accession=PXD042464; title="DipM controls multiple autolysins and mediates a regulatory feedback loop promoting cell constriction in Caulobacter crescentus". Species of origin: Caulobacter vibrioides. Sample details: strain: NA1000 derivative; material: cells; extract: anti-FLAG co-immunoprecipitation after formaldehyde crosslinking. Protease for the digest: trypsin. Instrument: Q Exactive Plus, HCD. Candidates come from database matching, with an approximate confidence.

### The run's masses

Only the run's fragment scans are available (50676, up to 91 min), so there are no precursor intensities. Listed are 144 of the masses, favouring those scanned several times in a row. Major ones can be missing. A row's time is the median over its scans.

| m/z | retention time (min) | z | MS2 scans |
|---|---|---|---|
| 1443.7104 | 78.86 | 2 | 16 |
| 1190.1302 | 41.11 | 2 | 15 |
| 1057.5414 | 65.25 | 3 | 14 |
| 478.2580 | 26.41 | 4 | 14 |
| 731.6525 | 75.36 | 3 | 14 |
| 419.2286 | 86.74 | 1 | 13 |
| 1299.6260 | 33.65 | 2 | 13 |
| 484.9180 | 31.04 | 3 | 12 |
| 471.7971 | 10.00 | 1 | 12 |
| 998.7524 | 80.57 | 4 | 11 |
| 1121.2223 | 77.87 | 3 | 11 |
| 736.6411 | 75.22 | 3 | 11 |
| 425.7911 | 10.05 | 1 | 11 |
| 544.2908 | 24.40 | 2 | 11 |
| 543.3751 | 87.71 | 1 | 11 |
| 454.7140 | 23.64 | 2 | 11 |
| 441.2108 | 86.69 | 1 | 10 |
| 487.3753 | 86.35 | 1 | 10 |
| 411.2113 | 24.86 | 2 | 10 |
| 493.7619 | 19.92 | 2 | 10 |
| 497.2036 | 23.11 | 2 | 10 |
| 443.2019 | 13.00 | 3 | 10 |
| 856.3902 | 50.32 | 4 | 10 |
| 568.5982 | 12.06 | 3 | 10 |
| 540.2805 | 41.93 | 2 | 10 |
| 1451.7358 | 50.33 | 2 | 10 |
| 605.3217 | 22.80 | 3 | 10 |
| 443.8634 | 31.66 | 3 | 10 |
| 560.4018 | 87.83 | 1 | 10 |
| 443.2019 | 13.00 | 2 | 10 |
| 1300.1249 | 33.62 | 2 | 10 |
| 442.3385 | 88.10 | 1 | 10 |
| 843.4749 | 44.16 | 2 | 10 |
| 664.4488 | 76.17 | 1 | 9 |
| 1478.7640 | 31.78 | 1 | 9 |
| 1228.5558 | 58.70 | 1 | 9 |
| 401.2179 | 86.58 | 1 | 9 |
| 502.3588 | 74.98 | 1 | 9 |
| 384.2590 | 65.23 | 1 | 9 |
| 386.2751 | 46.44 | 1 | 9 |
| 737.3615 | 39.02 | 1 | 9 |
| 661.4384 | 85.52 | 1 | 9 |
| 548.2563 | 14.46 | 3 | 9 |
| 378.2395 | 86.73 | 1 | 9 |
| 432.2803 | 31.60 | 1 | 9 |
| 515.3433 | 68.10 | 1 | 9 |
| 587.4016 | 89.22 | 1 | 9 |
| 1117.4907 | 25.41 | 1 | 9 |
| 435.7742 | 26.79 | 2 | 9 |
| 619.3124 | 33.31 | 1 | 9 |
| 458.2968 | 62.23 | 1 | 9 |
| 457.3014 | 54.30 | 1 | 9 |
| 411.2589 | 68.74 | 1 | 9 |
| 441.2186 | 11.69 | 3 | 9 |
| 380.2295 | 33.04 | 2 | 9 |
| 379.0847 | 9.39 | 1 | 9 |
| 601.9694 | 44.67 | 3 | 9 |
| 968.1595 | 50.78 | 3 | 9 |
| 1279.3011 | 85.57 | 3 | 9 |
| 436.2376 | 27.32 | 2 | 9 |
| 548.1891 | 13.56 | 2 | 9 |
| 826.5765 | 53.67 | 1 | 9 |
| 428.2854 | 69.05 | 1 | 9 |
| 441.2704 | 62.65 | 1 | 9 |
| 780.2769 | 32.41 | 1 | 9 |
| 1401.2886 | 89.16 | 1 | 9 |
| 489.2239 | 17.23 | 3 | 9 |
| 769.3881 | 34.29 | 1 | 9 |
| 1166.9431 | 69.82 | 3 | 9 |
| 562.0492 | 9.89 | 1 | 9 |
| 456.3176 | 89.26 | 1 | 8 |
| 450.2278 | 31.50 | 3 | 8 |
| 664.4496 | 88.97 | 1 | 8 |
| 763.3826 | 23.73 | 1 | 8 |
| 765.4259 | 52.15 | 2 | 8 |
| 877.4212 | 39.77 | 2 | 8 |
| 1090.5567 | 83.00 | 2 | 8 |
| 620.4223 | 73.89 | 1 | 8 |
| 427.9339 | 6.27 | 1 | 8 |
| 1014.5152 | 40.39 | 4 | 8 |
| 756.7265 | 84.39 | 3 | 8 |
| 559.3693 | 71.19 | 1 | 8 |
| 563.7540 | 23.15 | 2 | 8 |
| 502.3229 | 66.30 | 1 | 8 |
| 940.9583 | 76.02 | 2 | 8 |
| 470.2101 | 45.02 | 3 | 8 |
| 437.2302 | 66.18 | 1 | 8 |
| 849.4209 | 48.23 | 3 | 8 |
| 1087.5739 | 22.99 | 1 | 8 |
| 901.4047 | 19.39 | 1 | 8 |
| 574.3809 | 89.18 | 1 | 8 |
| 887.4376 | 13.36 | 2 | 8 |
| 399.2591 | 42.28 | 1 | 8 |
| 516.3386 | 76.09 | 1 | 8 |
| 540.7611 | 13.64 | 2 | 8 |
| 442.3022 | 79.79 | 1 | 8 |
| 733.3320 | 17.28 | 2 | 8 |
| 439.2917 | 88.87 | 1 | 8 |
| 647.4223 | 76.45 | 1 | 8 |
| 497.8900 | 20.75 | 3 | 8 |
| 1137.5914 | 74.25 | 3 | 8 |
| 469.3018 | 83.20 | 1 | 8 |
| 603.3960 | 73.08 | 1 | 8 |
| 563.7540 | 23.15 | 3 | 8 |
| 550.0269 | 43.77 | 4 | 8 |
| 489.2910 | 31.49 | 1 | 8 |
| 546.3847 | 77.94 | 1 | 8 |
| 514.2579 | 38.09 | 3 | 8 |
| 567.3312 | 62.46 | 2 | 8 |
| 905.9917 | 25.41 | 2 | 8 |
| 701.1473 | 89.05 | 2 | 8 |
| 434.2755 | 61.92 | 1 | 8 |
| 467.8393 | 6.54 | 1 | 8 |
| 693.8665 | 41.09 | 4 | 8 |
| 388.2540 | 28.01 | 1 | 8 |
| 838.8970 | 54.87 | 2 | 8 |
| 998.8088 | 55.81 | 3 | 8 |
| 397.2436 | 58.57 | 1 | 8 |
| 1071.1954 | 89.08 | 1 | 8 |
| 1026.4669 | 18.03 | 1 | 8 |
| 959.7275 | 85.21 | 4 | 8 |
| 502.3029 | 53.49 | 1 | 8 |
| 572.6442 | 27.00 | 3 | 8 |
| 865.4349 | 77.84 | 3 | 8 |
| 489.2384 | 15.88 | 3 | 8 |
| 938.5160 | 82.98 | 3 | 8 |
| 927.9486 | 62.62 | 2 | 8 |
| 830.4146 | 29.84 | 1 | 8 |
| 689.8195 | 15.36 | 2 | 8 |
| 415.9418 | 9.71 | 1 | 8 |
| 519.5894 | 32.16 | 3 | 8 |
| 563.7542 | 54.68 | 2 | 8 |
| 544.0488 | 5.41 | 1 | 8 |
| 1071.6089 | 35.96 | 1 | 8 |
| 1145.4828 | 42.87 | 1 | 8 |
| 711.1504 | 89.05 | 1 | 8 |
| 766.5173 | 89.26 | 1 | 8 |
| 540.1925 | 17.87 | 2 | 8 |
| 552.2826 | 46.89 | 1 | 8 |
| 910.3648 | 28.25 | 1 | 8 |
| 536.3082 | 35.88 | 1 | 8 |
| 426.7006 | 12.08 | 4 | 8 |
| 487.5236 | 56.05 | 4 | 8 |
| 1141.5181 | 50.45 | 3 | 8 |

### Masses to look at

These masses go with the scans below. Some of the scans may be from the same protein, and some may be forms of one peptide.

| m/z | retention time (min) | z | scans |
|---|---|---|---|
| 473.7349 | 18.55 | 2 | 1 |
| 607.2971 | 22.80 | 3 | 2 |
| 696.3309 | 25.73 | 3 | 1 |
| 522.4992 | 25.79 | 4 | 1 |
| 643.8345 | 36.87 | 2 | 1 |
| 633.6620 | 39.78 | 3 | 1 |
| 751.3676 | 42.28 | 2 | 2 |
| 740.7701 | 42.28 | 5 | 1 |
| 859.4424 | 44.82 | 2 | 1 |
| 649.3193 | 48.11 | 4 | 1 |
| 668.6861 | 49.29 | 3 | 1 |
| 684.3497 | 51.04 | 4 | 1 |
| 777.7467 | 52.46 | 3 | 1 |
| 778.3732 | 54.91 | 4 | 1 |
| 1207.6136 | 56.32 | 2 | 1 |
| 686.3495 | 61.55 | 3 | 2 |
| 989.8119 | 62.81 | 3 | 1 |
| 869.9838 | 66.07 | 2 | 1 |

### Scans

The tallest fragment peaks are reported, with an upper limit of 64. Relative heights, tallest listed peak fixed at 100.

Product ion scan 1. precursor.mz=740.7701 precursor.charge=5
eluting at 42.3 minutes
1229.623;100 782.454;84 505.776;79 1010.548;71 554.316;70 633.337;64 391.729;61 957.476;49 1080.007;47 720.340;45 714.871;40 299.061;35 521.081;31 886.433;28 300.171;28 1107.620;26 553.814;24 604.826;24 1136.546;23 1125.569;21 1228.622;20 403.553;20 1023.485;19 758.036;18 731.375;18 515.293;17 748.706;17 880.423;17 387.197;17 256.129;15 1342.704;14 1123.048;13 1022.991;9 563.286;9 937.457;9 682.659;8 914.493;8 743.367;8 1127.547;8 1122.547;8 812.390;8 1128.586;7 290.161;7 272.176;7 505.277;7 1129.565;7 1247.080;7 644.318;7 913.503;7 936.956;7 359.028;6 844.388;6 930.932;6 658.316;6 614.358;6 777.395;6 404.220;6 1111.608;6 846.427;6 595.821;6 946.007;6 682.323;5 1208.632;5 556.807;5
Candidate sequences: {"LWISRDDAPAMTAGHHIGDNIYGPTPMPAVKPDR": "99%"}
Labelled peaks: 256.129 (internal GPT); 272.176 (a2); 300.171 (b2); 387.197 (y3); 391.729 (y7 2+); 403.553 (y11 3+); 505.776 (y9 2+); 515.293 (y4); 563.286 (b10 2+); 595.821 (y11-H2O 2+); 604.826 (y11 2+); 614.358 (y5); 633.337 (y12 2+); 658.316 (y31 5+); 682.323 (b19 3+); 682.659 (b19 3+ iso1); 714.871 (y13 2+); 720.340 (b20 3+); 743.367 (b14 2+); 758.036 (b21 3+); 782.454 (y7); 812.390 (b22 3+); 880.423 (b16 2+); 886.433 (b7); 913.503 (y8); 936.956 (b17 2+); 937.457 (b17 2+ iso1); 957.476 (b8); 1010.548 (y9); 1022.991 (b19 2+); 1023.485 (b19 2+ iso1); 1080.007 (b20 2+); 1111.608 (y10); 1125.569 (b10); 1127.547 (b21-H2O 2+); 1136.546 (b21 2+); 1208.632 (y11)

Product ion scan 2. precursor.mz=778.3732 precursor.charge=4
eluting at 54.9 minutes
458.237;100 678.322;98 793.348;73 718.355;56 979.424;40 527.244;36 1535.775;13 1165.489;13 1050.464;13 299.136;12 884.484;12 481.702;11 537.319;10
Candidate sequences: {"KRVDQSVAMSAFDVPSNLDAWDGYPADR": "90%"}
Labelled peaks: 299.136 (internal PSN); 458.237 (y4); 481.702 (y8-NH3 2+); 527.244 (internal PSNLD); 678.322 (y6); 718.355 (b13 2+); 793.348 (y7); 979.424 (y8); 1050.464 (y9); 1165.489 (y10)

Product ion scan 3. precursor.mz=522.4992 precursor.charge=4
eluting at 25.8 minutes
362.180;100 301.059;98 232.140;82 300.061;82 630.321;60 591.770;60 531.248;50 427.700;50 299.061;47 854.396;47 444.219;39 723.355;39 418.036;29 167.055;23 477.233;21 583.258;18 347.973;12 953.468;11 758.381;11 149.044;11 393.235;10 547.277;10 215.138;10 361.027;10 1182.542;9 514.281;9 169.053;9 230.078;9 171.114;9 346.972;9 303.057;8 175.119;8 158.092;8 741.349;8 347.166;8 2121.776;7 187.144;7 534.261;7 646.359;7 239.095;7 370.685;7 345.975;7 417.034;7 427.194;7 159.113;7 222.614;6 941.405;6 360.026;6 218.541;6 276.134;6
Candidate sequences: {"RVHASGDMVNDFQVSPDGR": "99%"}
Labelled peaks: 158.092 (y1-NH3); 175.119 (y1); 222.614 (y4 2+); 230.078 (internal ND); 232.140 (y2); 276.134 (internal FQ); 347.166 (y3); 362.180 (b7 2+); 370.685 (y7-H2O 2+); 393.235 (b3); 427.194 (y4-NH3); 427.700 (b8 2+); 444.219 (y4); 477.233 (b9 2+); 531.248 (y5); 534.261 (b10 2+); 583.258 (b11-NH3 2+); 591.770 (b11 2+); 630.321 (y6); 723.355 (b7); 741.349 (y7-NH3); 758.381 (y7); 854.396 (b8); 953.468 (b9); 1182.542 (b11)

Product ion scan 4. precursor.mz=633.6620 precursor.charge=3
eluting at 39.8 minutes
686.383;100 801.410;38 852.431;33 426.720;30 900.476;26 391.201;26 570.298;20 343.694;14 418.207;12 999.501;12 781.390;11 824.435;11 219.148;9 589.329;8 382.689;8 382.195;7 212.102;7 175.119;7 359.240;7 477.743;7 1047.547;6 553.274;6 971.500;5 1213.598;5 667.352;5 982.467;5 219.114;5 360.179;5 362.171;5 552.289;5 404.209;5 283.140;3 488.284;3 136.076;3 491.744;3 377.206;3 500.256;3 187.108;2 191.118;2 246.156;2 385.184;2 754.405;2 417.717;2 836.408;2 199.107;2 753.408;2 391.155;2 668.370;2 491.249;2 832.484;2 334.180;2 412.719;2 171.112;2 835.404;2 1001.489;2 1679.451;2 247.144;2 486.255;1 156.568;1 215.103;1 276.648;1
Candidate sequences: {"QLRGDPNAFVDPTELAR": "99%"}
Labelled peaks: 171.112 (internal PT-CO); 175.119 (y1); 187.108 (internal VD-CO); 191.118 (b3-NH3 2+); 199.107 (internal PT); 212.102 (internal PN); 215.103 (internal VD); 219.114 (internal AF); 219.148 (internal FV-CO); 246.156 (y2); 247.144 (internal FV); 276.648 (b5-H2O 2+); 283.140 (internal PNA); 334.180 (b6 2+); 343.694 (y6 2+); 359.240 (y3); 362.171 (internal FVD); 382.195 (b7-H2O 2+); 382.689 (b7-NH3 2+); 391.201 (b7 2+); 417.717 (b8-H2O 2+); 418.207 (b8-NH3 2+); 426.720 (b8 2+); 488.284 (y4); 491.249 (b9-H2O 2+); 491.744 (b9-NH3 2+); 500.256 (b9 2+); 552.289 (b5-H2O); 553.274 (b5-NH3); 570.298 (b5); 589.329 (y5); 667.352 (b6); 668.370 (y6-H2O); 686.383 (y6); 781.390 (b7); 801.410 (y7); 824.435 (a8); 835.404 (b8-NH3); 852.431 (b8); 900.476 (y8); 971.500 (a9); 982.467 (b9-NH3); 999.501 (b9); 1047.547 (y9); 1213.598 (b11)

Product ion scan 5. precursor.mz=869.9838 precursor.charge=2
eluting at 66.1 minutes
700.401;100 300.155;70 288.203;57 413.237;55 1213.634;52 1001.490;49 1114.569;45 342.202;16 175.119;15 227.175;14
Candidate sequences: {"LADLLVLDADPTVDIR": "99%"}
Labelled peaks: 175.119 (y1); 227.175 (internal LL); 288.203 (y2); 300.155 (b3); 342.202 (internal DLL); 413.237 (b4); 700.401 (y6); 1001.490 (y9); 1114.569 (y10); 1213.634 (y11)

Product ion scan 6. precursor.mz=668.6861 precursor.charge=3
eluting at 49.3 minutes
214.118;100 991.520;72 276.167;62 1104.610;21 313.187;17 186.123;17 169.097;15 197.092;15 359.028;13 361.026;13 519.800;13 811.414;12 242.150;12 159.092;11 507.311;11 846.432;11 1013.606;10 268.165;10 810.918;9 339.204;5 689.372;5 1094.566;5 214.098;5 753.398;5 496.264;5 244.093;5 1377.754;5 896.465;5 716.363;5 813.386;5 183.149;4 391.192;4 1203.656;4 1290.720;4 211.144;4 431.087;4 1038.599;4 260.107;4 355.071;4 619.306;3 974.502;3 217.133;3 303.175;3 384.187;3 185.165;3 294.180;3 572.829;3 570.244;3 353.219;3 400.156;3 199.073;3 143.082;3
Candidate sequences: {"VNVADGASSVIPFKIDDTR": "99%"}
Labelled peaks: 183.149 (internal IP-CO); 186.123 (a2); 197.092 (b2-NH3); 211.144 (internal IP); 214.118 (b2); 244.093 (internal ADG); 276.167 (y2); 313.187 (b3); 391.192 (y3); 496.264 (y8 2+); 619.306 (y5); 689.372 (y12 2+); 716.363 (internal PFKIDD); 753.398 (y14 2+); 810.918 (y15 2+); 811.414 (y15 2+ iso1); 846.432 (y16 2+); 974.502 (y8-NH3); 991.520 (y8); 1104.610 (y9); 1203.656 (y10); 1290.720 (y11); 1377.754 (y12)

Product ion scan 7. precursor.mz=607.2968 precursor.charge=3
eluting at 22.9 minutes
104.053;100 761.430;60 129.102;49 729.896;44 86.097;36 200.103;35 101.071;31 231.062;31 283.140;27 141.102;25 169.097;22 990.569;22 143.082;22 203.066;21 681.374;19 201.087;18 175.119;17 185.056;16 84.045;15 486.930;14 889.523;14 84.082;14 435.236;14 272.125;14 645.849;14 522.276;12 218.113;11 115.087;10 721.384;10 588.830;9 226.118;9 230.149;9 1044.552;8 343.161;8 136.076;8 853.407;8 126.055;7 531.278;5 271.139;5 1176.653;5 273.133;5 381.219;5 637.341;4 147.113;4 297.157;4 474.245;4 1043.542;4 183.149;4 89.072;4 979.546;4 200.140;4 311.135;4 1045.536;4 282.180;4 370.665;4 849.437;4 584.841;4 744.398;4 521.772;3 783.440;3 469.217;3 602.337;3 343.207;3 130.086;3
Candidate sequences: {"DDMPANWTKPTKPYR": "99%"}
Labelled peaks: 84.082 (imm(K-NH3)); 104.053 (imm(M)); 136.076 (imm(Y)); 141.102 (internal PA-CO); 169.097 (internal PA); 175.119 (y1); 203.066 (a2); 230.149 (internal TK); 231.062 (b2); 283.140 (internal PAN); 381.219 (y6 2+); 435.236 (y3); 469.217 (internal PANW); 486.930 (y12 3+); 588.830 (y9 2+); 637.341 (y10-NH3 2+); 645.849 (y10 2+); 681.374 (y11 2+); 721.384 (y12-NH3 2+); 729.896 (y12 2+); 744.398 (y6-NH3); 761.430 (y6); 889.523 (y7); 990.569 (y8); 1176.653 (y9)

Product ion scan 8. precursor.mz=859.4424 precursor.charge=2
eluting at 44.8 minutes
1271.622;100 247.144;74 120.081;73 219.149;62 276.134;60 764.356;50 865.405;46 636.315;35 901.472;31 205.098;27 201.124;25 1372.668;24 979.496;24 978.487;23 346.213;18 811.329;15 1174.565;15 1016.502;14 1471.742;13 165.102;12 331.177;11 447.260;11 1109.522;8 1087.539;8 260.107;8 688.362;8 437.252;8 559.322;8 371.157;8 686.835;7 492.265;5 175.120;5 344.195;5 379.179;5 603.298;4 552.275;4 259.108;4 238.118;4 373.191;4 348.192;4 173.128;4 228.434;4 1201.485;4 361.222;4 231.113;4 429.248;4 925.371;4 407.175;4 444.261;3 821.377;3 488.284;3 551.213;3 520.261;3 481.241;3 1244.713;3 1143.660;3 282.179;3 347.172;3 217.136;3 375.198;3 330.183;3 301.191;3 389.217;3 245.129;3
Candidate sequences: {"FVVTPSADGGVEALREA": "99%"}
Labelled peaks: 120.081 (imm(F)); 173.128 (internal VT-CO); 201.124 (internal VT); 219.149 (a2); 247.144 (b2); 346.213 (b3); 371.157 (internal PSAD); 375.198 (y3); 429.248 (b4-H2O); 447.260 (b4); 488.284 (y4); 559.322 (y5); 636.315 (y13 2+); 686.835 (y14 2+); 688.362 (y6); 901.472 (y9); 1016.502 (y10); 1087.539 (y11); 1174.565 (y12); 1271.622 (y13); 1372.668 (y14); 1471.742 (y15)
Probable co-eluting peptide: FQAGLFENPYC(cam)DEK/2 at m/z 859.38, with 276.134 (b2); 347.172 (b3); 551.213 (y4); 811.329 (y6); 925.371 (y7); 1201.485 (y9)

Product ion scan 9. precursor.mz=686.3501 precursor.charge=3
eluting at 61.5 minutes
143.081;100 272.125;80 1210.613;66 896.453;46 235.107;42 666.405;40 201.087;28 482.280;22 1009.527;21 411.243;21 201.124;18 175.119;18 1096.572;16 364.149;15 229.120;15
Candidate sequences: {"AAEVYAEINSLDDALAHVR": "99%"}
Labelled peaks: 143.081 (b2); 175.119 (y1); 201.087 (internal AE); 201.124 (internal SL); 229.120 (internal EV); 235.107 (internal YA); 272.125 (b3); 364.149 (internal YAE); 411.243 (y3); 482.280 (y4); 666.405 (y6); 896.453 (y8); 1009.527 (y9); 1096.572 (y10); 1210.613 (y11)

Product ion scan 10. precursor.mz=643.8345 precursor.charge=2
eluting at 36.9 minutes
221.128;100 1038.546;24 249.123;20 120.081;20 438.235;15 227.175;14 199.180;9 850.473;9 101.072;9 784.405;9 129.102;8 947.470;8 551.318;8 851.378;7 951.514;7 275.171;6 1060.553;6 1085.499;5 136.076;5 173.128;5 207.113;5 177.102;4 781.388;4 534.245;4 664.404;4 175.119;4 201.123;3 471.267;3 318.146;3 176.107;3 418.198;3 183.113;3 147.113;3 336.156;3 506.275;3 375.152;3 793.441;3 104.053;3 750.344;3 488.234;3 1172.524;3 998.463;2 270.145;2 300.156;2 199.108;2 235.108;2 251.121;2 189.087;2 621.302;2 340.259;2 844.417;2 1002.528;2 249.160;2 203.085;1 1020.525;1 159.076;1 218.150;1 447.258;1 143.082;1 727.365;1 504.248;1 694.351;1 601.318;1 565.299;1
Candidate sequences: {"TFSTGEIIYGAK": "99%"}
Labelled peaks: 120.081 (imm(F)); 129.102 (y1-H2O); 136.076 (imm(Y)); 147.113 (y1); 159.076 (internal TG); 189.087 (internal ST); 199.180 (internal II-CO); 201.123 (y2-NH3); 207.113 (internal FS-CO); 218.150 (y2); 221.128 (a2); 227.175 (internal II); 235.108 (internal FS); 249.123 (b2); 275.171 (y3); 300.156 (internal GEI); 318.146 (b3-H2O); 336.156 (b3); 375.152 (internal STGE); 438.235 (y4); 447.258 (internal IIYG); 551.318 (y5); 664.404 (y6); 793.441 (y7); 850.473 (y8); 951.514 (y9); 1038.546 (y10)

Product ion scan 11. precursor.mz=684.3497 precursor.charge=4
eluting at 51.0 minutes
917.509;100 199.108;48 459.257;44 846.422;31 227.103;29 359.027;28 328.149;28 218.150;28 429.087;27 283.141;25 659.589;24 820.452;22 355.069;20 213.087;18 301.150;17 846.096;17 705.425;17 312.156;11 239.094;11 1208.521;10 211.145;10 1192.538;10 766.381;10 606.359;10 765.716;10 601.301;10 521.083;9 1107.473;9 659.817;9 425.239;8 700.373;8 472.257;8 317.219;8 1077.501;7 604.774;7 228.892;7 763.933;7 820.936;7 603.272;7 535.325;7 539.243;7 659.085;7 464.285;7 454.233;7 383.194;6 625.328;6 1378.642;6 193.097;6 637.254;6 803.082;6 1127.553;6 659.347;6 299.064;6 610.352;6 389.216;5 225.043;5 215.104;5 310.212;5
Candidate sequences: {"TPELSYDRDMPIVDGKPDVAAFVAK": "99%"}
Labelled peaks: 199.108 (b2); 211.145 (internal PI); 213.087 (internal PD); 215.104 (internal VD); 218.150 (y2); 227.103 (internal PE); 301.150 (internal DGK); 310.212 (internal PIV); 312.156 (internal PDV); 317.219 (y3); 328.149 (b3); 383.194 (internal PDVA); 389.216 (internal VAAF); 425.239 (internal PIVD); 454.233 (internal PDVAA); 459.257 (y9 2+); 464.285 (y4); 535.325 (y5); 539.243 (b9 2+); 601.301 (internal PDVAAF); 604.774 (b10 2+); 606.359 (y6); 610.352 (internal PIVDGK); 659.085 (y24 4+); 705.425 (y7); 763.933 (y15 2+); 803.082 (y22 3+); 820.452 (y8); 820.936 (y16-NH3 2+); 846.096 (y23 3+); 917.509 (y9); 1077.501 (b9); 1127.553 (b21-NH3 2+); 1208.521 (b10)

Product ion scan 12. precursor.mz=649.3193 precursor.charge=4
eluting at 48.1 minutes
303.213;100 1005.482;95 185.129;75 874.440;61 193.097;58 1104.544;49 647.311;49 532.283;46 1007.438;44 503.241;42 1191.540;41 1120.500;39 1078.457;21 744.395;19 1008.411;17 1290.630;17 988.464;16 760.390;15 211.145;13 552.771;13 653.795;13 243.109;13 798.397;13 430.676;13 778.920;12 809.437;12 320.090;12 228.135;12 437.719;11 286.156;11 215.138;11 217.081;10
Candidate sequences: {"IAFTSDRGGGDNIWVMNLDGGDKR": "90%"}
Labelled peaks: 185.129 (b2); 228.135 (internal NI); 286.156 (internal WV); 303.213 (y2); 437.719 (y8 2+); 503.241 (y9 2+); 532.283 (y5); 552.771 (y10 2+); 647.311 (y6); 760.390 (y7); 874.440 (y8); 988.464 (y9-NH3); 1005.482 (y9); 1104.544 (y10); 1191.540 (b12); 1290.630 (y11)

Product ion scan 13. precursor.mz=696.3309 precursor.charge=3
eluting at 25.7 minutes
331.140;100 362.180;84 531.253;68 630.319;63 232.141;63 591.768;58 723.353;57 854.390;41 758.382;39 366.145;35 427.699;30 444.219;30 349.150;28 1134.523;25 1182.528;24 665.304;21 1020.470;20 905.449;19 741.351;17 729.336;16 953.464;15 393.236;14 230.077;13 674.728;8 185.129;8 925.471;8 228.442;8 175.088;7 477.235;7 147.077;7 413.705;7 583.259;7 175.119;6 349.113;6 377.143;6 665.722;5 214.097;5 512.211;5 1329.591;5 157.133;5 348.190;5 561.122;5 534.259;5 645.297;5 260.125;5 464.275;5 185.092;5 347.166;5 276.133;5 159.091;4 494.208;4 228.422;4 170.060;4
Same neutral mass as scan 3, in a different charge state and at about the same time. Recurring here: that scan's b11 2+, y1, y2, y3, y4, y5, y6 and y7.
Candidate sequences: {"RVHASGDMVNDFQVSPDGR": "99%"}
Labelled peaks: 175.119 (y1); 185.092 (internal SP); 214.097 (y4-NH3 2+); 230.077 (internal ND); 232.141 (y2); 276.133 (internal FQ); 347.166 (y3); 362.180 (b7 2+); 377.143 (internal NDF); 393.236 (b3); 427.699 (b8 2+); 444.219 (y4); 464.275 (b4); 477.235 (b9 2+); 531.253 (y5); 534.259 (b10 2+); 583.259 (b11-NH3 2+); 591.768 (b11 2+); 630.319 (y6); 665.304 (b12 2+); 723.353 (b7); 729.336 (b13 2+); 741.351 (y7-NH3); 758.382 (y7); 854.390 (b8); 905.449 (y8); 925.471 (a9); 953.464 (b9); 1020.470 (y9); 1134.523 (y10); 1182.528 (b11); 1329.591 (b12)

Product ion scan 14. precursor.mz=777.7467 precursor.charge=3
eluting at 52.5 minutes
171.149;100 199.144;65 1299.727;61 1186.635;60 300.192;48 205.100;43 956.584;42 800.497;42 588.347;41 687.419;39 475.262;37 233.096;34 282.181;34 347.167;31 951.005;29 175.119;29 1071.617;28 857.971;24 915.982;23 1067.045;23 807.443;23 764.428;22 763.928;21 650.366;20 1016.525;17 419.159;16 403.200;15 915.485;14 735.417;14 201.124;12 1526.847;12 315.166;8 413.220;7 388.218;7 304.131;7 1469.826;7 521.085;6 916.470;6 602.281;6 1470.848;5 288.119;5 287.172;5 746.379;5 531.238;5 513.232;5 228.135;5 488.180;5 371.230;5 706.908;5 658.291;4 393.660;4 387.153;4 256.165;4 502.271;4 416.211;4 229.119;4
Candidate sequences: {"VVTMADTSGGIIDDGVIVIKGDR": "99%"}
Labelled peaks: 171.149 (a2); 175.119 (y1); 199.144 (b2); 201.124 (internal VT); 205.100 (internal TM-CO); 228.135 (internal GGI); 229.119 (internal ID); 233.096 (internal TM); 282.181 (b3-H2O); 288.119 (internal ADT); 300.192 (b3); 304.131 (internal TMA); 315.166 (internal SGGI); 347.167 (y3); 387.153 (internal DDGV); 403.200 (internal VTMA); 413.220 (b4-H2O); 419.159 (internal TMAD); 475.262 (y4); 502.271 (b5); 588.347 (y5); 650.366 (y12 2+); 687.419 (y6); 706.908 (y13 2+); 735.417 (y14 2+); 763.928 (y15 2+); 764.428 (y15 2+ iso1); 800.497 (y7); 807.443 (y16 2+); 857.971 (y17 2+); 915.485 (y18 2+); 915.982 (y18 2+ iso1); 951.005 (y19 2+); 956.584 (y9); 1016.525 (y20 2+); 1067.045 (y21 2+); 1071.617 (y10); 1186.635 (y11); 1299.727 (y12); 1469.826 (y14); 1526.847 (y15)

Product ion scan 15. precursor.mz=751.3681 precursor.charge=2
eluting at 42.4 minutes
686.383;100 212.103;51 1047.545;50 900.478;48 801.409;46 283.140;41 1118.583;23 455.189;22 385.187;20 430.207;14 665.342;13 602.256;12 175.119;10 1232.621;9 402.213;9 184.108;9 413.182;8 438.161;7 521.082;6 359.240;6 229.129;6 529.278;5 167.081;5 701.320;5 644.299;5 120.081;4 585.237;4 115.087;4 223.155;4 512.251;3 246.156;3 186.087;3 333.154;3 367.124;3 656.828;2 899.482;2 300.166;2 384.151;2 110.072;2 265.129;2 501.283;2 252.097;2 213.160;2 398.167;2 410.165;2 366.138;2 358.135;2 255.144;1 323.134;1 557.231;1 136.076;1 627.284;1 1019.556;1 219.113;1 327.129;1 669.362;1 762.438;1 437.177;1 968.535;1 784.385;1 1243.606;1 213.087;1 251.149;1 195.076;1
Compared with scan 4, this peptide measures about 397.24 Da lighter. The peaks in common include that scan's y1, y2, y3, y6, y7, y8 and y9. Moved by the same mass: scan 4's b7 to 384.151 (b4 here), b8 to 455.189 (b5 here), b9 to 602.256 (b6 here).
Candidate sequences: {"GDPNAFVDPTELAR": "99%"}
Labelled peaks: 120.081 (imm(F)); 175.119 (y1); 184.108 (internal PN-CO); 186.087 (internal NA); 212.103 (internal PN); 213.087 (internal DP); 219.113 (internal AF); 229.129 (y2-NH3); 246.156 (y2); 252.097 (b3-H2O); 283.140 (internal PNA); 327.129 (internal DPN); 333.154 (internal NAF); 359.240 (y3); 366.138 (b4-H2O); 367.124 (b4-NH3); 384.151 (b4); 398.167 (internal DPNA); 430.207 (internal PNAF); 437.177 (b5-H2O); 438.161 (b5-NH3); 455.189 (b5); 529.278 (internal PNAFV); 602.256 (b6); 644.299 (internal PNAFVD); 656.828 (y12-NH3 2+); 665.342 (y12 2+); 669.362 (y6-NH3); 686.383 (y6); 701.320 (b7); 784.385 (y7-NH3); 801.409 (y7); 900.478 (y8); 1047.545 (y9); 1118.583 (y10); 1232.621 (y11)

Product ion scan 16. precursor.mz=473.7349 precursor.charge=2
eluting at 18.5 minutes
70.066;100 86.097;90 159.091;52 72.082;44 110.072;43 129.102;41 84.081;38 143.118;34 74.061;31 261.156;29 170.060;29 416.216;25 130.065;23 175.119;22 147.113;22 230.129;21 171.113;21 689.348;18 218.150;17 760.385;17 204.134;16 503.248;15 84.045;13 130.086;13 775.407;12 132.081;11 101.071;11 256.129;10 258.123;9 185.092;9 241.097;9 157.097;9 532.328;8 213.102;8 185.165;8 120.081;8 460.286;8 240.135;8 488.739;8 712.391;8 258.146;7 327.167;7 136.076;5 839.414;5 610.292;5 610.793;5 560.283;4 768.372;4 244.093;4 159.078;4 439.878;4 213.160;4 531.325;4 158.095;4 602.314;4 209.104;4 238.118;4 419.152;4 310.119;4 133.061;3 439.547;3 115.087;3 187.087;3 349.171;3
Candidate sequences: {"WASVSPDGK": "99%"}
Labelled peaks: 70.066 (imm(P)); 72.082 (imm(V)); 84.081 (imm(K-NH3)); 129.102 (y1-H2O); 130.086 (y1-NH3); 147.113 (y1); 159.091 (imm(W)); 204.134 (y2); 230.129 (a2); 240.135 (internal ASV-H2O); 258.123 (b2); 258.146 (internal ASV); 416.216 (y4); 503.248 (y5); 602.314 (y6); 610.292 (b6-H2O); 689.348 (y7); 760.385 (y8)

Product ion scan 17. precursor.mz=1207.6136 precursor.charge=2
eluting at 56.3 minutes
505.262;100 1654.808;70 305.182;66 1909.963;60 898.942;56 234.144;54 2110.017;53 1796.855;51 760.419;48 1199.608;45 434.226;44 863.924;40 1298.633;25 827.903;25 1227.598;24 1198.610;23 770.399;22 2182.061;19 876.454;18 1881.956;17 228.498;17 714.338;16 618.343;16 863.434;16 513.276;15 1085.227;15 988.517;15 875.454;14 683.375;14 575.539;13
Candidate sequences: {"RLGGEEGGEQTLAQLDAAIAEASK": "99%"}
Labelled peaks: 234.144 (y2); 305.182 (y3); 434.226 (y4); 505.262 (y5); 513.276 (b5); 618.343 (y6); 760.419 (y8); 770.399 (b15 2+); 827.903 (b16 2+); 863.434 (b17 2+); 875.454 (y9); 898.942 (b18 2+); 988.517 (y10); 1198.610 (precursor-H2O 2+); 1199.608 (a12); 1227.598 (b12); 1298.633 (b13); 1654.808 (b16); 1796.855 (b18); 1881.956 (a19); 1909.963 (b19); 2110.017 (b21)

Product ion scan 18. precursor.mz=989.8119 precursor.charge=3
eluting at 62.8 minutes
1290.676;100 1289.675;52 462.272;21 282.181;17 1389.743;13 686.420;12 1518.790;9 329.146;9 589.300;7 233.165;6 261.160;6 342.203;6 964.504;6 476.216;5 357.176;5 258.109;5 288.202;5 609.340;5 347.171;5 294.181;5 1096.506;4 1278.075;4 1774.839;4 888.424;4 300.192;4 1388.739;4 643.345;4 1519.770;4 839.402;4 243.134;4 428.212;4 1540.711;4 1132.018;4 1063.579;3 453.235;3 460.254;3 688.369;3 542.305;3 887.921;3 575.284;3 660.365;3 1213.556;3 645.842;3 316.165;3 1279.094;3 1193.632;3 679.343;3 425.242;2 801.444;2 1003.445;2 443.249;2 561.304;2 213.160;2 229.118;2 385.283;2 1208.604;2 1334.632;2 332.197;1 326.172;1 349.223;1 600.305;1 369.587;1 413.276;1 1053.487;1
Candidate sequences: {"VTVIEYASVAC(cam)PHC(cam)ATWNAEVFPAFK": "99%"}
Labelled peaks: 282.181 (b3-H2O); 294.181 (y2); 300.192 (b3); 316.165 (internal FPA); 342.203 (internal VIE); 385.283 (a4); 413.276 (b4); 443.249 (internal TVIE); 462.272 (y4); 609.340 (y5); 839.402 (y14 2+); 887.921 (y15 2+); 888.424 (y15 2+ iso1); 1003.445 (y17 2+); 1096.506 (y19 2+); 1132.018 (y20 2+); 1208.604 (y10); 1213.556 (y21 2+); 1278.075 (y22 2+); 1334.632 (y23 2+); 1540.711 (y13); 1774.839 (y15)
Probable co-eluting peptide: LFAQEVPEVYDGVIEIR/2 at m/z 989.02, with 261.160 (b2); 288.202 (y2); 332.197 (b3); 460.254 (b4); 589.300 (b5); 686.420 (y6); 688.369 (b6); 801.444 (y7); 964.504 (y8); 1063.579 (y9); 1289.675 (y11); 1388.739 (y12)

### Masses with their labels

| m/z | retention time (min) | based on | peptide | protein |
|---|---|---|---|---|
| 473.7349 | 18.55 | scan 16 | WASVSPDGK | TolB protein (A0A0H3C2S9) |
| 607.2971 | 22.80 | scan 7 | DDMPANWTKPTKPYR | Beta-lactamase, type II (A0A0H3C8I8) |
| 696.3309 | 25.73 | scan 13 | RVHASGDMVNDFQVSPDGR | TolB protein (A0A0H3C2S9) |
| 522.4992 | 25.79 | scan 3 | RVHASGDMVNDFQVSPDGR | TolB protein (A0A0H3C2S9) |
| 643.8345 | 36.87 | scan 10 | TFSTGEIIYGAK | TolB protein (A0A0H3C2S9) |
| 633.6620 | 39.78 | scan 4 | QLRGDPNAFVDPTELAR | Beta-lactamase, type II (A0A0H3C8I8) |
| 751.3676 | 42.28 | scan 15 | GDPNAFVDPTELAR | Beta-lactamase, type II (A0A0H3C8I8) |
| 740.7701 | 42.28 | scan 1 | LWISRDDAPAMTAGHHIGDNIYGPTPMPAVKPDR | Beta-lactamase, type II (A0A0H3C8I8) |
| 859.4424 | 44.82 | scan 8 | FVVTPSADGGVEALREA | Alkaline phosphatase (A0A0H3C5Z5) |
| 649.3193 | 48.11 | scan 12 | IAFTSDRGGGDNIWVMNLDGGDKR | TolB protein (A0A0H3C2S9) |
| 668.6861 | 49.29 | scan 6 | VNVADGASSVIPFKIDDTR | TolB protein (A0A0H3C2S9) |
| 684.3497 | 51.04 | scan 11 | TPELSYDRDMPIVDGKPDVAAFVAK | Alkaline phosphatase (A0A0H3C5Z5) |
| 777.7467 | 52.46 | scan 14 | VVTMADTSGGIIDDGVIVIKGDR | TolB protein (A0A0H3C2S9) |
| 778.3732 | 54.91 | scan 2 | KRVDQSVAMSAFDVPSNLDAWDGYPADR | Alkaline phosphatase (A0A0H3C5Z5) |
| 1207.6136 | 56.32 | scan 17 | RLGGEEGGEQTLAQLDAAIAEASK | Thiol:disulfide interchange protein dsbA (A0A0H3C562) |
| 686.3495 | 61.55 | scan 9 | AAEVYAEINSLDDALAHVR | TolB protein (A0A0H3C2S9) |
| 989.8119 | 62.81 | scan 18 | VTVIEYASVAC(cam)PHC(cam)ATWNAEVFPAFK | Thiol:disulfide interchange protein dsbA (A0A0H3C562) |
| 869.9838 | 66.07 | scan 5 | LADLLVLDADPTVDIR | TolB protein (A0A0H3C2S9) |

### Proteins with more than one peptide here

- Scans 1, 4, 7 and 15: 4 peptides of Beta-lactamase, type II (CCNA_02223, A0A0H3C8I8). These scans cover residues 22-36, 116-149 and 250-266 of its 289 residues.
- Scans 2, 8 and 11: 3 peptides of Alkaline phosphatase (CCNA_00487, A0A0H3C5Z5). These scans cover residues 312-336, 406-433 and 548-564 of its 564 residues.
- Scans 3, 5, 6, 9, 10, 12, 13, 14 and 16: 8 peptides of TolB protein (CCNA_00115, A0A0H3C2S9). These scans cover residues 120-143, 342-360, 384-392, 554-572, 687-709, 799-829 and 1038-1053 of its 1109 residues.
- Scans 17 and 18: 2 peptides of Thiol:disulfide interchange protein dsbA (CCNA_00379, A0A0H3C562). These scans cover residues 42-67 and 181-204 of its 204 residues.